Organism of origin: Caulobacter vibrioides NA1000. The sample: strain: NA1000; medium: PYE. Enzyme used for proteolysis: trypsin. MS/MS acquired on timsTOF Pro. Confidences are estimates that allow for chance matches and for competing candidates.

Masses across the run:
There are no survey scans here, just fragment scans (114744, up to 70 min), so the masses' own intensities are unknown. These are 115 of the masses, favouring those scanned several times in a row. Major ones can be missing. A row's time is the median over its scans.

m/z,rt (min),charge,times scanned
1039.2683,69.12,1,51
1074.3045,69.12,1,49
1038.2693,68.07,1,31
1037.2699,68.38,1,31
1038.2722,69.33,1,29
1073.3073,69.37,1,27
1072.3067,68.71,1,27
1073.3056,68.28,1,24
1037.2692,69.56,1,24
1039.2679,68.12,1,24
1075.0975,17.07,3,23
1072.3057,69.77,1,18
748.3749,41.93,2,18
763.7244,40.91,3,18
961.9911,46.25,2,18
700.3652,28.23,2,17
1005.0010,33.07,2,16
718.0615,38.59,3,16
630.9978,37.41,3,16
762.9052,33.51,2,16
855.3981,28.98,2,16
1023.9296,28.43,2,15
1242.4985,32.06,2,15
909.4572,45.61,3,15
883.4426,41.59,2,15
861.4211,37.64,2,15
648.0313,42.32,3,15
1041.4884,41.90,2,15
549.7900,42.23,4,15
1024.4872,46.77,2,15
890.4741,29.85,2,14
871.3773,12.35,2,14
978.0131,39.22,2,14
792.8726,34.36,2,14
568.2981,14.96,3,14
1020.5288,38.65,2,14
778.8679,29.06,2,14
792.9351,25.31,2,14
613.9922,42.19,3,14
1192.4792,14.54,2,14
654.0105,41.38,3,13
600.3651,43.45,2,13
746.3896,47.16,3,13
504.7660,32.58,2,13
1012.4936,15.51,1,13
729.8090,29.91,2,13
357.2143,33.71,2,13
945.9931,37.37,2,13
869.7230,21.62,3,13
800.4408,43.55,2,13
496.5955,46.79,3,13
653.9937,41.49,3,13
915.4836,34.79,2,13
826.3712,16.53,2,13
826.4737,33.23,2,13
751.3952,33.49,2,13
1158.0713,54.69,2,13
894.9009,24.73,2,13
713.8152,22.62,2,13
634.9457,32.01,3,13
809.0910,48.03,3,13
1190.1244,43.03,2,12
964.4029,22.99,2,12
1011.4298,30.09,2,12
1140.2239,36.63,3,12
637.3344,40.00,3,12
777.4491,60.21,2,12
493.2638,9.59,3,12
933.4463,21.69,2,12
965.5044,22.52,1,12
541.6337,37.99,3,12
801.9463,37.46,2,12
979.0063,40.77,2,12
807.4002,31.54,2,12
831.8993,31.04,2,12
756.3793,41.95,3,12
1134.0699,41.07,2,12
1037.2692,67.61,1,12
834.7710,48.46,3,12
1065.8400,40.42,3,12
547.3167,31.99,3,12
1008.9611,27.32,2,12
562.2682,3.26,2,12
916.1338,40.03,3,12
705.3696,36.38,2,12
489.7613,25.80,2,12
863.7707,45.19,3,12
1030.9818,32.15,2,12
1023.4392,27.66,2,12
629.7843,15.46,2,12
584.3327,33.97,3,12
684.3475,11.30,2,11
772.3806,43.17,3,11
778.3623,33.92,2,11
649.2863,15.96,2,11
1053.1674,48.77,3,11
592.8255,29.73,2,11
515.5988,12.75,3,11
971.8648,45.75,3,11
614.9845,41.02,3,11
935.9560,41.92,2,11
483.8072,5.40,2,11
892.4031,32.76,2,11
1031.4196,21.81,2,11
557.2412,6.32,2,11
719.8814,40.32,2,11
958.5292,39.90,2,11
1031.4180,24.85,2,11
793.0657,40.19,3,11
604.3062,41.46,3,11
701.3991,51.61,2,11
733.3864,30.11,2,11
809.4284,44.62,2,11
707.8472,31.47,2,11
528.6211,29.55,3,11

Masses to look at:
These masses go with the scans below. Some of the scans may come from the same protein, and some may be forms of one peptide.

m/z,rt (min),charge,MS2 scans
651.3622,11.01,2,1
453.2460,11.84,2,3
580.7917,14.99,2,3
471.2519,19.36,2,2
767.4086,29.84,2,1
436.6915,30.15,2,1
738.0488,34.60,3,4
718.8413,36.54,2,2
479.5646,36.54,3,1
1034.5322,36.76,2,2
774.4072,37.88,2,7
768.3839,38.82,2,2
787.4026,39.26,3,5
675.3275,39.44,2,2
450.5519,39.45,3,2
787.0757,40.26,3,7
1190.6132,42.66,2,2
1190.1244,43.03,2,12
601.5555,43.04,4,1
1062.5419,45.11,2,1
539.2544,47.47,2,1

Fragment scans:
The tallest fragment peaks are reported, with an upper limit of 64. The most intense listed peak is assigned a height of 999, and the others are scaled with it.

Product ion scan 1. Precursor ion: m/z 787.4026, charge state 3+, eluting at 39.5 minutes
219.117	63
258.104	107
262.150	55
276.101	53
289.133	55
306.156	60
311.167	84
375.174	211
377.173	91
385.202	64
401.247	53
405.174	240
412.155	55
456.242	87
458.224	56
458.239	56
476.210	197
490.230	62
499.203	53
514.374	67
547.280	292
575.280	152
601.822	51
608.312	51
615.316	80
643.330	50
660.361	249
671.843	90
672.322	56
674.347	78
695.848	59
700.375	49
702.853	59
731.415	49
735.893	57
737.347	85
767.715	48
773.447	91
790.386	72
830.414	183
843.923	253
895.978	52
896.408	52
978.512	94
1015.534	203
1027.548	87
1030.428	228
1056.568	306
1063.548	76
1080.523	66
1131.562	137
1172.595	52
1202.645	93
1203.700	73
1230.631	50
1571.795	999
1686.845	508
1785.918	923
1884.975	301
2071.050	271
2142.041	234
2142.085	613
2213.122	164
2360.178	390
Explained peaks:
830.414,y7
1015.534,y9
615.316,y11 2+
700.375,y13 2+
735.893,y14 2+
1571.795,y15
1686.845,y16
843.923,y16 2+
1785.918,y17
1884.975,y18
978.512,y19 2+
2071.050,y20
2142.085,y21
2213.122,y22
405.174,b4
476.210,b5
575.280,b6
674.347,b7
1131.562,b12
1230.631,b13
262.150,a3
2360.178,precursor
Call: FAADAVVDTAGIVN(+0.98)GKPGEIVC(+57.02)R [firm, 98%]
Protein: TonB-dependent outer membrane receptor ChvT (chvT, A0A0H3CCA6)

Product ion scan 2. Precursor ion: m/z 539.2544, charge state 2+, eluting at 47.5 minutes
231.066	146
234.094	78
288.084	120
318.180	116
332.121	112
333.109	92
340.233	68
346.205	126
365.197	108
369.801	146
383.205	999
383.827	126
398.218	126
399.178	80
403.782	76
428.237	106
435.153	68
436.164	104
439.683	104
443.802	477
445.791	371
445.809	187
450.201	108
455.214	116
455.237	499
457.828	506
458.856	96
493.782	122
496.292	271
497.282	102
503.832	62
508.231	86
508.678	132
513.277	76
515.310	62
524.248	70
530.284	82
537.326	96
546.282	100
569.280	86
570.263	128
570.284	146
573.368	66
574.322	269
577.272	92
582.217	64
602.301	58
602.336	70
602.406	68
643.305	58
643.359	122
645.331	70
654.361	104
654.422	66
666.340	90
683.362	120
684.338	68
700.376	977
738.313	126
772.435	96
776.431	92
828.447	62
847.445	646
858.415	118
Explained peaks:
383.205,y3
496.292,y4
643.359,y5
700.376,y6
847.445,y7
435.153,b4
582.217,b5
365.197,y3-H2O
683.362,y6-NH3
318.180,internal GFI
398.218,internal FIH
Call: DDFGFIHNL [firm, 99%]
Protein: TonB-dependent outer membrane receptor ChvT (chvT, A0A0H3CCA6)

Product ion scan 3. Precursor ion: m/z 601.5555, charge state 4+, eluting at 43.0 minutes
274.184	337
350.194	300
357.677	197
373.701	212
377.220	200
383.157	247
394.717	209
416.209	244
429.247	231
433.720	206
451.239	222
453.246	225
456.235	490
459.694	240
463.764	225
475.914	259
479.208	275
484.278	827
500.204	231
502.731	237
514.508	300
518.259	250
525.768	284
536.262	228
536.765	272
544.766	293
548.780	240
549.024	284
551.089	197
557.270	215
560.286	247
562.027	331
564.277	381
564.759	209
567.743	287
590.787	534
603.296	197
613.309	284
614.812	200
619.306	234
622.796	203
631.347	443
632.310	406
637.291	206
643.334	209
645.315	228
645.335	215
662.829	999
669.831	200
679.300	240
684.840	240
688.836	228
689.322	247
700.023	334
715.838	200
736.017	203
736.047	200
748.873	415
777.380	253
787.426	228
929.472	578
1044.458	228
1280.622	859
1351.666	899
Explained peaks: no assignments
Call: none found

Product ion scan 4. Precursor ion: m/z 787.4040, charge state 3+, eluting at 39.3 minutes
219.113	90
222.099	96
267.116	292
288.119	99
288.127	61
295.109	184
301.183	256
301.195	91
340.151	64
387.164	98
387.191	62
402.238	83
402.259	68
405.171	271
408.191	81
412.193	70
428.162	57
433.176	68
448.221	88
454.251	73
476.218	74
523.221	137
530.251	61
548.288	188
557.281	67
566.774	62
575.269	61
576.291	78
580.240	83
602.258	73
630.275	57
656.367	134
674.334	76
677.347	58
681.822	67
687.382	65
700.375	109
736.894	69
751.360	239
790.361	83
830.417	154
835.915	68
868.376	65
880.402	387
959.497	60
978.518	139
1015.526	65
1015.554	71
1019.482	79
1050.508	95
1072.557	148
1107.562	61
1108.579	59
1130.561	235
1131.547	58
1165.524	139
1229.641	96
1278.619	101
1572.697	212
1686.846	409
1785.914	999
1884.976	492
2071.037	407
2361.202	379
The same precursor as scan 1 and at about the same time. Shared peaks include scan 1's y7, y9, y13 2+, y16, y17, y18, y19 2+ and y20.
Explained peaks:
830.417,y7
1015.526,y9
1130.561,y10
1229.641,y11
700.375,y13 2+
1686.846,y16
1785.914,y17
1884.976,y18
978.518,y19 2+
2071.037,y20
219.113,b2
405.171,b4
476.218,b5
1131.547,b12
387.164,b4-H2O
557.281,b6-H2O
448.221,a5
288.119,internal DTA
Call: FAADAVVDTAGIVN(+0.98)GKPGEIVC(+57.02)R [good, 90%]
Protein: TonB-dependent outer membrane receptor ChvT (chvT, A0A0H3CCA6)

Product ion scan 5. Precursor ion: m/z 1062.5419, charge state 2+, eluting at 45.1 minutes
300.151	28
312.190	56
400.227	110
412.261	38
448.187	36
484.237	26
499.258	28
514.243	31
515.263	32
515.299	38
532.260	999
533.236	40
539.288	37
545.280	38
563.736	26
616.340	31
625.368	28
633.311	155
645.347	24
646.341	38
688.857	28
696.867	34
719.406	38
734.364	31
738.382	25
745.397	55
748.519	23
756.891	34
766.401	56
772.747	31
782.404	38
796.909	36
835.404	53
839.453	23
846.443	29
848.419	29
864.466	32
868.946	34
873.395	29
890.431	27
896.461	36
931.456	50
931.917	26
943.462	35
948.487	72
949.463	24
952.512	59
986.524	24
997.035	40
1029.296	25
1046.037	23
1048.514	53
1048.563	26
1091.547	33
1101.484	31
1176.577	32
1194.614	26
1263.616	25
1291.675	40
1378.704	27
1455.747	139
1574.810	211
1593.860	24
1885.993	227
Explained peaks:
532.260,y5
633.311,y6
734.364,y7
835.404,y8
948.487,y9
312.190,b3
745.397,b7
846.443,b8
1048.514,b10
1176.577,b12
514.243,y5-H2O
1574.810,b16-H2O
1885.993,b19-H2O
Call: TPITAFNTTTGAITTTPTISD [good, 90%]
Protein: TonB-dependent outer membrane receptor ChvT (chvT, A0A0H3CCA6)

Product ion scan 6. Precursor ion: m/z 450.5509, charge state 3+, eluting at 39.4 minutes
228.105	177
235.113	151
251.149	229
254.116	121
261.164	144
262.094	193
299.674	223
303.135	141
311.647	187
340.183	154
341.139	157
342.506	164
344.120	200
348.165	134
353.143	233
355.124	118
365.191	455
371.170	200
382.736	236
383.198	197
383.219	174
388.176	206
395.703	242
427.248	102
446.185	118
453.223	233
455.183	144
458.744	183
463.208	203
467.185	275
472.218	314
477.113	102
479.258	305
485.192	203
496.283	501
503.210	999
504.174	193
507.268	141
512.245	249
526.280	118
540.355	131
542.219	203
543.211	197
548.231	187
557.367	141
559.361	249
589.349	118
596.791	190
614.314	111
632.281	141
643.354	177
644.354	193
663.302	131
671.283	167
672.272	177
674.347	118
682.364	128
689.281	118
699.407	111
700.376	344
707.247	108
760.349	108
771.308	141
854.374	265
Relative to scan 2, the neutral mass is about 272.14 Da heavier. Recurring here: scan 2's y3, y4, y5 and y6.
Explained peaks:
383.198,y3
496.283,y4
643.354,y5
700.376,y6
388.176,b4
503.210,b5
854.374,b8
365.191,y3-H2O
479.258,y4-NH3
485.192,b5-H2O
689.281,b7-H2O
446.185,internal SKDD
Call: GSKDDFGFIHNL [firm, 99%]
Protein: TonB-dependent outer membrane receptor ChvT (chvT, A0A0H3CCA6)

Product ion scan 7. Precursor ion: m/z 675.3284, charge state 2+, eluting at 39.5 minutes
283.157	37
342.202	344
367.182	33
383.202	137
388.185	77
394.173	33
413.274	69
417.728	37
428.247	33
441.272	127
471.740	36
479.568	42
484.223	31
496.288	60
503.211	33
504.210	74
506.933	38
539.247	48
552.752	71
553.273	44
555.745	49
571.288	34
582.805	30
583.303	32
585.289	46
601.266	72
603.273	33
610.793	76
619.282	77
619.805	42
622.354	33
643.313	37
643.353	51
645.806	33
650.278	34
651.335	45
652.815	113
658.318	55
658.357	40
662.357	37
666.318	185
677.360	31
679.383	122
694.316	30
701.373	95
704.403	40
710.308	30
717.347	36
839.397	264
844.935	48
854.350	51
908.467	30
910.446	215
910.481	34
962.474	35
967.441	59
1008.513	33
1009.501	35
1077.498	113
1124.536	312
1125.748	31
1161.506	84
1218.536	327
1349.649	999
The same neutral mass as scan 6, in a different charge state and at about the same time. Shared peaks include that scan's b4, b5, y3, y4 and y5.
Explained peaks:
383.202,y3
496.288,y4
643.353,y5
962.474,y8
1077.498,y9
539.247,y9 2+
388.185,b4
503.211,b5
650.278,b6
854.350,b8
967.441,b9
484.223,b9 2+
552.752,b10 2+
1218.536,b11
601.266,b11-NH3 2+
666.318,precursor-H2O 2+
1349.649,precursor
Call: GSKDDFGFIHNL [firm, 99%]
Protein: TonB-dependent outer membrane receptor ChvT (chvT, A0A0H3CCA6)

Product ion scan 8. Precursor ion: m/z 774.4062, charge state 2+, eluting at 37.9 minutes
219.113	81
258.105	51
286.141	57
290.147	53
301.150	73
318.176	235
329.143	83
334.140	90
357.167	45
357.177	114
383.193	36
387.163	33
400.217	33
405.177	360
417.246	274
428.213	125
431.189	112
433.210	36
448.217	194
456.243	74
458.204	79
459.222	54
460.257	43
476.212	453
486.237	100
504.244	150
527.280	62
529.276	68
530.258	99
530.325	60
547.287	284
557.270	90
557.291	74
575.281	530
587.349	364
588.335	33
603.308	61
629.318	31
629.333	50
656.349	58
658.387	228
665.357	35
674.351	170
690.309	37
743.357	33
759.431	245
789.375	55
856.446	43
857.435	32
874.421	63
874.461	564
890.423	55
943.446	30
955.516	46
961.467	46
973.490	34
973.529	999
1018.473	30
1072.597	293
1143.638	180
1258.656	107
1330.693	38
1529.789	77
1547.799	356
Against scan 1, the neutral mass is about 812.39 Da lighter. Shared peaks include that scan's b4, b5, b6 and b7. Shifted by that mass: scan 1's y16 to 874.461 (y9 here), y17 to 973.529 (y10 here), y18 to 1072.597 (y11 here), y20 to 1258.656 (y13 here).
Explained peaks:
318.176,y3
417.246,y4
530.325,y5
587.349,y6
658.387,y7
759.431,y8
874.461,y9
973.529,y10
1072.597,y11
1143.638,y12
1258.656,y13
665.357,y14 2+
219.113,b2
290.147,b3
405.177,b4
476.212,b5
575.281,b6
674.351,b7
789.375,b8
890.423,b9
961.467,b10
1018.473,b11
301.150,y3-NH3
400.217,y4-NH3
856.446,y9-H2O
857.435,y9-NH3
955.516,y10-H2O
387.163,b4-H2O
458.204,b5-H2O
557.270,b6-H2O
656.349,b7-H2O
943.446,b10-H2O
448.217,a5
547.287,a6
1547.799,precursor
286.141,internal DAV
329.143,internal AADA
357.177,internal ADAV
Call: FAADAVVDTAGIVNGK [firm, 99%]
Protein: TonB-dependent outer membrane receptor ChvT (chvT, A0A0H3CCA6)

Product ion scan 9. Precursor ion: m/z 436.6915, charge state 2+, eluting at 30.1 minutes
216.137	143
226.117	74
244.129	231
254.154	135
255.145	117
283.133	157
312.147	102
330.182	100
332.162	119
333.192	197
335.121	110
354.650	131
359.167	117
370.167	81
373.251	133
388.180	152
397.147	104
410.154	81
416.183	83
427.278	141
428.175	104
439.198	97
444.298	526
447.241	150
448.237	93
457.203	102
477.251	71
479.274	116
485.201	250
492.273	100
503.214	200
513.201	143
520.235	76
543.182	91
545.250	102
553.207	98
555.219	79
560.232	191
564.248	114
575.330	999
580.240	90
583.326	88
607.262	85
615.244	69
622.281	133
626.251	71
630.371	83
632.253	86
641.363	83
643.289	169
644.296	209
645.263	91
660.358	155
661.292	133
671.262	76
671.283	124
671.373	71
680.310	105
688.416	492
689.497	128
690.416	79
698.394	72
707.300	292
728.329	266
Compared with scan 7, the neutral mass is about 477.27 Da lighter. Recurring here: scan 7's b4 and b5. Moved by the same mass: that scan's y8 to 485.201 (y4 here).
Explained peaks:
485.201,y4
728.329,y6
388.180,b4
503.214,b5
707.300,b7
255.145,b3-H2O
370.167,b4-H2O
428.175,precursor-NH3 2+
Call: GSKDDFGF [good, 95%]
Protein: TonB-dependent outer membrane receptor ChvT (chvT, A0A0H3CCA6)

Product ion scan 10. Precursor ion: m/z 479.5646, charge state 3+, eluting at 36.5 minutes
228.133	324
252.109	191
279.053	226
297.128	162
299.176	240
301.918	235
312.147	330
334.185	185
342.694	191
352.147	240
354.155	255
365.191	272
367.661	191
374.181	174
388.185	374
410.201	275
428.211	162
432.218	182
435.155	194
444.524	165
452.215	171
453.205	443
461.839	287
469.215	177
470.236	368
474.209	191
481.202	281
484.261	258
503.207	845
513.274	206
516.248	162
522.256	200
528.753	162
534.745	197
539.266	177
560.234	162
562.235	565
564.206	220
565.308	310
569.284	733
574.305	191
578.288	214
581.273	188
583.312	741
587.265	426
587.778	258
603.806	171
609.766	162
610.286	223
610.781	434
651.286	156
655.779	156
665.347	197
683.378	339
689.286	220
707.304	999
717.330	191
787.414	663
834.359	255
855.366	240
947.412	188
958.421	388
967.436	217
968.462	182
Compared with scan 7, the neutral mass is about 87.03 Da heavier. Shared peaks include that scan's b4, b5 and b9. Moved by the same mass: that scan's y3 to 470.236 (y4 here), y4 to 583.312 (y5 here).
Explained peaks:
470.236,y4
583.312,y5
787.414,y7
388.185,b4
503.207,b5
252.109,b5 2+
707.304,b7
354.155,b7 2+
967.436,b9
453.205,y4-NH3
565.308,y5-H2O
516.248,y9-H2O 2+
689.286,b7-H2O
365.191,internal IHN
435.155,internal DDFG
Call: GSKDDFGFIHNLS [firm, 99%]
Protein: TonB-dependent outer membrane receptor ChvT (chvT, A0A0H3CCA6)

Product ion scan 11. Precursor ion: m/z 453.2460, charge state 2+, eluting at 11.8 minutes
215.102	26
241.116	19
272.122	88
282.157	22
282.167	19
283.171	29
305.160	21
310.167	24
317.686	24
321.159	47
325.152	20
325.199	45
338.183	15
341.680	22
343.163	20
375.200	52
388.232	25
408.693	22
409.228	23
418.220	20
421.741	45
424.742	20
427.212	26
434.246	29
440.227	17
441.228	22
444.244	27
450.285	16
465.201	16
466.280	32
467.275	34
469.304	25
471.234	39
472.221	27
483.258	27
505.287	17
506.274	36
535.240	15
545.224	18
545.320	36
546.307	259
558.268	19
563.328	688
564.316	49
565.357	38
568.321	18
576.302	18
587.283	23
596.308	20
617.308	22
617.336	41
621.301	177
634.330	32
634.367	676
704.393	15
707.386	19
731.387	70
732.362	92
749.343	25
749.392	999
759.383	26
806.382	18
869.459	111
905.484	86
Explained peaks:
466.280,y3
563.328,y4
282.167,y4 2+
634.367,y5
317.686,y5 2+
749.392,y6
375.200,y6 2+
424.742,y7 2+
272.122,b3
343.163,b4
596.308,b6
759.383,b7
545.320,y4-H2O
546.307,y4-NH3
617.336,y5-NH3
731.387,y6-H2O
732.362,y6-NH3
325.152,b4-H2O
568.321,a6
444.244,precursor-H2O 2+
905.484,precursor
215.102,internal VD
325.199,internal APR
440.227,internal DAPR
Call: GVDAPRYK [firm, 99%]
Protein: TonB-dependent outer membrane receptor ChvT (chvT, A0A0H3CCA6)

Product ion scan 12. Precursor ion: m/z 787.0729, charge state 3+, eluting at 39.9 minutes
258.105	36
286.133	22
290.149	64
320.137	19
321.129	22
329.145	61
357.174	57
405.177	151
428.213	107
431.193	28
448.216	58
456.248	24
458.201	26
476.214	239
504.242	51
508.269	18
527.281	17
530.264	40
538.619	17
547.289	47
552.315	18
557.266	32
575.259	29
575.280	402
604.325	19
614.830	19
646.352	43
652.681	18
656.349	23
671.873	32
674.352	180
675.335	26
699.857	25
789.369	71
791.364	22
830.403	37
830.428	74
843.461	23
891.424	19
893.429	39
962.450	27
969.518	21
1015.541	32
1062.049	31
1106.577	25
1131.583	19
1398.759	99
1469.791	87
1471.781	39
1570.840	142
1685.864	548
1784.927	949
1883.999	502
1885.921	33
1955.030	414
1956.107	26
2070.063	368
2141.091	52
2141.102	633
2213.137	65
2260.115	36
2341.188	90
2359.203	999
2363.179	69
Against scan 1, the neutral mass is about 0.99 Da lighter. Shared peaks include scan 1's b4, b5, b6, b7, b12, y7 and y9. Shifted by that mass, divided by the ion's charge: scan 1's y11 2+ to 614.830, y15 to 1570.840, y16 to 1685.864, y17 to 1784.927, y18 to 1883.999.
Explained peaks:
830.428,y7
1015.541,y9
508.269,y9 2+
614.830,y11 2+
1398.759,y13
1469.791,y14
1570.840,y15
1685.864,y16
1784.927,y17
1883.999,y18
1955.030,y19
2070.063,y20
2141.102,y21
1106.577,y22 2+
290.149,b3
405.177,b4
476.214,b5
575.280,b6
674.352,b7
789.369,b8
1131.583,b12
969.518,y19-NH3 2+
1062.049,y21-H2O 2+
458.201,b5-H2O
557.266,b6-H2O
656.349,b7-H2O
448.216,a5
547.289,a6
646.352,a7
2359.203,precursor
329.145,internal AADA
357.174,internal ADAV
Call: FAADAVVDTAGIVNGKPGEIVC(+57.02)R [firm, 98%]
Protein: TonB-dependent outer membrane receptor ChvT (chvT, A0A0H3CCA6)

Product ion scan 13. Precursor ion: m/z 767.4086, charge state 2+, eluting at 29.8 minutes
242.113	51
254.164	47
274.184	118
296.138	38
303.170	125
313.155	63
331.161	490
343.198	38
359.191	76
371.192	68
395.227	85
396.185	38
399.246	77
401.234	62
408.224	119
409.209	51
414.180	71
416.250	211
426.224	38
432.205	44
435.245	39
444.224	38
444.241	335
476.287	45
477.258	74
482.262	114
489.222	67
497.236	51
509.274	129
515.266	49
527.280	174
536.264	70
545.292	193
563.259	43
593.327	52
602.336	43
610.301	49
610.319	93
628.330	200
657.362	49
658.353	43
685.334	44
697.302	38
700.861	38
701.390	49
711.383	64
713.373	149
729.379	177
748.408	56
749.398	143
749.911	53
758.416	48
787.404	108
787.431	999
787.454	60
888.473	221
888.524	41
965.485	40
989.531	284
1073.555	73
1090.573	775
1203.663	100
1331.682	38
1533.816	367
Explained peaks:
274.184,y2
787.431,y7
888.473,y8
989.531,y9
1090.573,y10
1203.663,y11
602.336,y11 2+
331.161,b4
444.241,b5
545.292,b6
1073.555,y10-NH3
593.327,y11-H2O 2+
657.362,y13-H2O 2+
242.113,b3-H2O
313.155,b4-H2O
527.280,b6-H2O
628.330,b7-H2O
729.379,b8-H2O
416.250,a5
758.416,precursor-H2O 2+
1533.816,precursor
343.198,internal TGAI
Call: TTGAITTTPTISDVR [good, 90%]
Protein: TonB-dependent outer membrane receptor ChvT (chvT, A0A0H3CCA6)

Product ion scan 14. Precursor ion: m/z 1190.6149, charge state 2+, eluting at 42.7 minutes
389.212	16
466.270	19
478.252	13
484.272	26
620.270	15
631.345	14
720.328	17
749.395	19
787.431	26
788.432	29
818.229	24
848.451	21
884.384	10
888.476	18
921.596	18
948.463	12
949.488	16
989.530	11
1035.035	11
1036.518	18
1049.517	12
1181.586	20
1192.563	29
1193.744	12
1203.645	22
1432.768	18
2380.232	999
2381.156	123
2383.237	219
Compared with scan 13, the neutral mass is about 846.41 Da heavier. Recurring here: scan 13's y7, y8, y9 and y11.
Explained peaks:
389.212,y3
787.431,y7
888.476,y8
989.530,y9
1203.645,y11
1432.768,y14
1035.035,y20 2+
484.272,b5
631.345,b6
948.463,b9
1049.517,b10
466.270,b5-H2O
2380.232,precursor
Call: TPITAFN(+0.98)TTTGAITTTPTISDVR [good, 85%]
Protein: TonB-dependent outer membrane receptor ChvT (chvT, A0A0H3CCA6)

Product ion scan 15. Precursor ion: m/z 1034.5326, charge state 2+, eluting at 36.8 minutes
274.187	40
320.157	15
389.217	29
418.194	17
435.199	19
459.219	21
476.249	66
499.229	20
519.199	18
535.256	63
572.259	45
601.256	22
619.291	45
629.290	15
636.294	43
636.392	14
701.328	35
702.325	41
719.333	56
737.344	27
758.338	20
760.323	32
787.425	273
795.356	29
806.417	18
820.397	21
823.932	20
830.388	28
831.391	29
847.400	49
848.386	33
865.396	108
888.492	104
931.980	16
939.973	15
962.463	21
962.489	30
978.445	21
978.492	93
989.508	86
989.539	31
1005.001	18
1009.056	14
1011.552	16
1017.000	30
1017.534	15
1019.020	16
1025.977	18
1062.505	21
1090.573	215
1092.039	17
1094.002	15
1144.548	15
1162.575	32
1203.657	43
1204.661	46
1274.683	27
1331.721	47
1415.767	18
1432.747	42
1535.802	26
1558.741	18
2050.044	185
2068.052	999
Compared with scan 13, the neutral mass is about 534.25 Da heavier. Recurring here: scan 13's y2, y7, y8, y9, y10 and y11. Moved by the same mass: that scan's b4 to 865.396 (b9 here), b5 to 978.492 (b10 here).
Explained peaks:
274.187,y2
389.217,y3
476.249,y4
787.425,y7
888.492,y8
989.539,y9
1090.573,y10
1203.657,y11
1274.683,y12
1331.721,y13
1432.747,y14
320.157,b3
535.256,b5
636.294,b6
737.344,b7
865.396,b9
978.492,b10
459.219,y4-NH3
939.973,y18-NH3 2+
719.333,b7-H2O
847.400,b9-H2O
848.386,b9-NH3
1062.505,b11-NH3
1162.575,b12-H2O
2068.052,precursor
418.194,internal NTTT
1204.661,y11 13C
Call: TAFNTTTGAITTTPTISDVR [firm, 99%]
Protein: TonB-dependent outer membrane receptor ChvT (chvT, A0A0H3CCA6)

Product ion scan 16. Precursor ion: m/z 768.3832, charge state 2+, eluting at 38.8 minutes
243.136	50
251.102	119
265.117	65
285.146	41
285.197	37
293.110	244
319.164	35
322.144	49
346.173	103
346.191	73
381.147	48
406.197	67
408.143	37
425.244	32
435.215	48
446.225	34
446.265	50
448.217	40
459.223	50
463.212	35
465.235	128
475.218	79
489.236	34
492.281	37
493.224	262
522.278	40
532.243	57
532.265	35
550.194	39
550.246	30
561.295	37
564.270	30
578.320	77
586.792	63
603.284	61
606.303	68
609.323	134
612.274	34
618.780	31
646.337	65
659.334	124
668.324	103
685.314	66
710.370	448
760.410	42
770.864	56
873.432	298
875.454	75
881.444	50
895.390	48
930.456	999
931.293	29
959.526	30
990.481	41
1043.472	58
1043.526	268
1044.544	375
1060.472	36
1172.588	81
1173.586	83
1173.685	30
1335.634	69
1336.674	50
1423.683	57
Explained peaks:
446.265,y4
609.323,y5
710.370,y6
873.432,y7
930.456,y8
1043.526,y9
522.278,y9 2+
1172.588,y10
586.792,y10 2+
1335.634,y11
668.324,y11 2+
493.224,b4
606.303,b5
659.334,y11-H2O 2+
346.173,b3-H2O
475.218,b4-H2O
465.235,a4
578.320,a5
251.102,internal SY
265.117,internal YT
293.110,internal YE
406.197,internal YEL
1173.586,y10 13C
Call: LSYELGYTYGELK [firm, 99%]
Protein: TonB-dependent outer membrane receptor ChvT (chvT, A0A0H3CCA6)

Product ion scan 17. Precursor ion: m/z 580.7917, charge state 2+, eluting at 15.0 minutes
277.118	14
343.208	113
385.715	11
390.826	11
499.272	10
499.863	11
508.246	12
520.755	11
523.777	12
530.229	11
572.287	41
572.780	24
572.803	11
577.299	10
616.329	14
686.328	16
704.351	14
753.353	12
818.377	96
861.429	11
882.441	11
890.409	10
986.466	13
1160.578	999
Explained peaks:
343.208,y3
385.715,y7 2+
523.777,y9 2+
818.377,b7
986.466,b9
882.441,y8-NH3
530.229,b4-NH3
686.328,b6-NH3
1160.578,precursor
Call: NFERGVDAPR [good, 90%]
Protein: TonB-dependent outer membrane receptor ChvT (chvT, A0A0H3CCA6)

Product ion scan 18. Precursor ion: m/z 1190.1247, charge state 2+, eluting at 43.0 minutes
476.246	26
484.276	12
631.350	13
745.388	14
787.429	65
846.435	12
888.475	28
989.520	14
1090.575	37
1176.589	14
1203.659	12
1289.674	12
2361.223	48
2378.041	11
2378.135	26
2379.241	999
Relative to scan 14, this peptide measures about 0.98 Da lighter. Shared peaks include scan 14's b5, b6, y7, y8, y9 and y11.
Explained peaks:
476.246,y4
787.429,y7
888.475,y8
989.520,y9
1090.575,y10
1203.659,y11
484.276,b5
631.350,b6
745.388,b7
846.435,b8
1176.589,b12
1289.674,b13
2379.241,precursor
Call: TPITAFNTTTGAITTTPTISDVR [good, 90%]
Protein: TonB-dependent outer membrane receptor ChvT (chvT, A0A0H3CCA6)

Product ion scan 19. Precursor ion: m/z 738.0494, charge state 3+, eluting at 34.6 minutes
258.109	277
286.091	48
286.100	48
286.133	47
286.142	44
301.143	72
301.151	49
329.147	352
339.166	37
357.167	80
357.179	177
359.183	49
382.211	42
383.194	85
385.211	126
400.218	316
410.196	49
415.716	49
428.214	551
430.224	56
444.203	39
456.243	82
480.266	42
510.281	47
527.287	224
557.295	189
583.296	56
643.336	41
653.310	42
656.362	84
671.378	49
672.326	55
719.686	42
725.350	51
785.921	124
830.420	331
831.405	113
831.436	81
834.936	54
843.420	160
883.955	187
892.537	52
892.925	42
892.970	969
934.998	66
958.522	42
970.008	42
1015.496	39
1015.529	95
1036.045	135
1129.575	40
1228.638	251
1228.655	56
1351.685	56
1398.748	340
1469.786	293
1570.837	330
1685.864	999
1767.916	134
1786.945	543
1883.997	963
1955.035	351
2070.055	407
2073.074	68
Against scan 12, the neutral mass is about 147.07 Da lighter. The peaks in common include scan 12's y9, y13, y14, y15, y16, y18, y19 and y20. Moved by the same mass: that scan's b4 to 258.109 (b3 here), b5 to 329.147 (b4 here), b6 to 428.214 (b5 here), b7 to 527.287 (b6 here).
Explained peaks:
830.420,y7
415.716,y7 2+
958.522,y8
1015.529,y9
1129.575,y10
1228.655,y11
671.378,y12 2+
1398.748,y13
1469.786,y14
1570.837,y15
785.921,y15 2+
1685.864,y16
892.970,y17 2+
1883.997,y18
1955.035,y19
2070.055,y20
258.109,b3
329.147,b4
428.214,b5
527.287,b6
834.936,y16-NH3 2+
1767.916,y17-NH3
883.955,y17-H2O 2+
410.196,b5-H2O
725.350,b8-H2O
301.151,a4
400.218,a5
286.142,internal DAV
357.179,internal ADAV
385.211,internal DAVV
Call: AADAVVDTAGIVNGKPGEIVC(+57.02)R [firm, 99%]
Protein: TonB-dependent outer membrane receptor ChvT (chvT, A0A0H3CCA6)

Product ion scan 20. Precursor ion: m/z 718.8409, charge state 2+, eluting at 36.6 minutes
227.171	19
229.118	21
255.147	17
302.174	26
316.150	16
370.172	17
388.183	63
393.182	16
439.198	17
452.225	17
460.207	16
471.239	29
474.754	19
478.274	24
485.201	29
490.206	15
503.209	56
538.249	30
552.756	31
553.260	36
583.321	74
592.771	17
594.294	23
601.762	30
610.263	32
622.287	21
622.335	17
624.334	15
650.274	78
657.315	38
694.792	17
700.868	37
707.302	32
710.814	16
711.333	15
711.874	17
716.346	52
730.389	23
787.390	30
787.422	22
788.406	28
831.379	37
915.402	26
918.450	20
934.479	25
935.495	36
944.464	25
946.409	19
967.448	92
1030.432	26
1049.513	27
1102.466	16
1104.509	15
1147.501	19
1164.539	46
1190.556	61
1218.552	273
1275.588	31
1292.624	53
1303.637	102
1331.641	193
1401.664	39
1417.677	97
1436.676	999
Same neutral mass as scan 10, at another charge and at about the same time. The peaks in common include that scan's b4, b5, b7, b9, y5 and y7.
Explained peaks:
583.321,y5
730.389,y6
787.422,y7
934.479,y8
1049.513,y9
1164.539,y10
1292.624,y11
388.183,b4
503.209,b5
650.274,b6
707.302,b7
967.448,b9
1104.509,b10
552.756,b10 2+
1218.552,b11
1331.641,b12
316.150,y3-NH3
452.225,y4-H2O
1147.501,y10-NH3
1275.588,y11-NH3
255.147,b3-H2O
370.172,b4-H2O
485.201,b5-H2O
657.315,b12-H2O 2+
622.287,a6
1190.556,a11
1303.637,a12
1436.676,precursor
478.274,internal IHNL
553.260,b10 2+ 13C
Call: GSKDDFGFIHNLS [firm, 99%]
Protein: TonB-dependent outer membrane receptor ChvT (chvT, A0A0H3CCA6)

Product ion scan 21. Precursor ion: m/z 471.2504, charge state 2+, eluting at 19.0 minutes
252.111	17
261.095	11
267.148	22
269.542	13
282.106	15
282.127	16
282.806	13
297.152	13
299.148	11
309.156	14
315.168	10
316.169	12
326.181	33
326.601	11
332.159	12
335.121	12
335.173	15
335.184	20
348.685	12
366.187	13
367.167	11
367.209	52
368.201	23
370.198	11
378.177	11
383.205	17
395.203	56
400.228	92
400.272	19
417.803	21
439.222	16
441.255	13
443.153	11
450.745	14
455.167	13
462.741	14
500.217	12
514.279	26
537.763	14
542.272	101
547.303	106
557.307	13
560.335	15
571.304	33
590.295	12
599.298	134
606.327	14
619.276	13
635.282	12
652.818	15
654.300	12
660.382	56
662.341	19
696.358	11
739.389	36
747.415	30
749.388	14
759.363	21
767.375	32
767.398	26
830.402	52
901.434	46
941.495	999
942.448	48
Explained peaks:
400.228,y4
547.303,y5
660.382,y6
747.415,y7
395.203,b3
542.272,b4
599.298,b5
696.358,b6
767.375,b7
326.181,y3-NH3
383.205,y4-NH3
367.209,a3
514.279,a4
739.389,a7
462.741,precursor-NH3 2+
941.495,precursor
Call: H(+57.02)SLFGPAR [fair, 80%]; else (+57.02)-HSLFGPAR [speculative, 10%]
Localization is not certain.
Protein: TonB-dependent outer membrane receptor ChvT (chvT, A0A0H3CCA6)

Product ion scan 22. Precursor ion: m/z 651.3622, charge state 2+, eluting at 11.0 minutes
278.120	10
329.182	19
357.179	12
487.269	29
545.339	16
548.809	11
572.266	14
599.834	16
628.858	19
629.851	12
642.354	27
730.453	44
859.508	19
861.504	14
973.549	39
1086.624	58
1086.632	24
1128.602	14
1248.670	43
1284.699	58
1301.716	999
Explained peaks:
545.339,y4
730.453,y5
859.508,y6
973.549,y7
487.269,y7 2+
1086.624,y8
329.182,b3
572.266,b5
642.354,precursor-H2O 2+
1301.716,precursor
Call: SQLNEK(+57.02)ELKR [good, 85%]
Protein: TonB-dependent outer membrane receptor ChvT (chvT, A0A0H3CCA6)

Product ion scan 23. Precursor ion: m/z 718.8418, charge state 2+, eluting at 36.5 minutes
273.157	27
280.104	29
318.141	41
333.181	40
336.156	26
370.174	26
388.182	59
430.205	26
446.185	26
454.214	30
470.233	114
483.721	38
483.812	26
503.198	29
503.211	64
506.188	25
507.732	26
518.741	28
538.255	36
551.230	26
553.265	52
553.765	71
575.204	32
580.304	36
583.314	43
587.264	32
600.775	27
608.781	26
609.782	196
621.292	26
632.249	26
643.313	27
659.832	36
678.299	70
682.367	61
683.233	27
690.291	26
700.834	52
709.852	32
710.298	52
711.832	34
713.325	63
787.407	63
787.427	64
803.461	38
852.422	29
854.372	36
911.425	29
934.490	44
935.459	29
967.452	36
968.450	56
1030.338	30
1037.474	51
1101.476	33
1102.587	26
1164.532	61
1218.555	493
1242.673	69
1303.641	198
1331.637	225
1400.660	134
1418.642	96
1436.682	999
Same precursor as scan 20 and at about the same time. Recurring here: that scan's b5, b9, b11, b12, y5, y7, y8 and y10.
Explained peaks:
333.181,y3
470.233,y4
583.314,y5
787.407,y7
934.490,y8
1164.532,y10
273.157,b3
388.182,b4
503.211,b5
854.372,b8
967.452,b9
1218.555,b11
609.782,b11 2+
1331.637,b12
370.174,b4-H2O
600.775,b11-H2O 2+
1303.641,a12
709.852,precursor-H2O 2+
1436.682,precursor
Call: GSKDDFGFIHNLS [firm, 99%]
Protein: TonB-dependent outer membrane receptor ChvT (chvT, A0A0H3CCA6)

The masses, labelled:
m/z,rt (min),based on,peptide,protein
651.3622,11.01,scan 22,SQLNEK(+57.02)ELKR,chvT
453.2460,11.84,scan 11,GVDAPRYK,chvT
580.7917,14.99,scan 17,NFERGVDAPR,chvT
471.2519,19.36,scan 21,H(+57.02)SLFGPAR (site uncertain),chvT
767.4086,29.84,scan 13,TTGAITTTPTISDVR,chvT
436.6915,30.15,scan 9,GSKDDFGF,chvT
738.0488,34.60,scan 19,AADAVVDTAGIVNGKPGEIVC(+57.02)R,chvT
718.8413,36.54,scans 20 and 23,GSKDDFGFIHNLS,chvT
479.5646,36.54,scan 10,GSKDDFGFIHNLS,chvT
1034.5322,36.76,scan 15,TAFNTTTGAITTTPTISDVR,chvT
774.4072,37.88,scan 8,FAADAVVDTAGIVNGK,chvT
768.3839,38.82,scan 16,LSYELGYTYGELK,chvT
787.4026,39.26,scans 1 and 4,FAADAVVDTAGIVN(+0.98)GKPGEIVC(+57.02)R,chvT
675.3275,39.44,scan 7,GSKDDFGFIHNL,chvT
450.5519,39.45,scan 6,GSKDDFGFIHNL,chvT
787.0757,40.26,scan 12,FAADAVVDTAGIVNGKPGEIVC(+57.02)R,chvT
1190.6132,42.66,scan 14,TPITAFN(+0.98)TTTGAITTTPTISDVR,chvT
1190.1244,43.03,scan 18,TPITAFNTTTGAITTTPTISDVR,chvT
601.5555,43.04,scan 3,unassigned,-
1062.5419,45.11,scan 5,TPITAFNTTTGAITTTPTISD,chvT
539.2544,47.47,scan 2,DDFGFIHNL,chvT

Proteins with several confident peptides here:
- Scans 1, 2, 4, 5, 6, 7, 8, 9, 10, 11, 12, 13, 14, 15, 16, 17, 18, 19, 20, 21, 22 and 23: 16 peptides of TonB-dependent outer membrane receptor ChvT (chvT, A0A0H3CCA6). These scans cover residues 451-473, 476-493, 500-523 and 526-560 of its 1093 residues.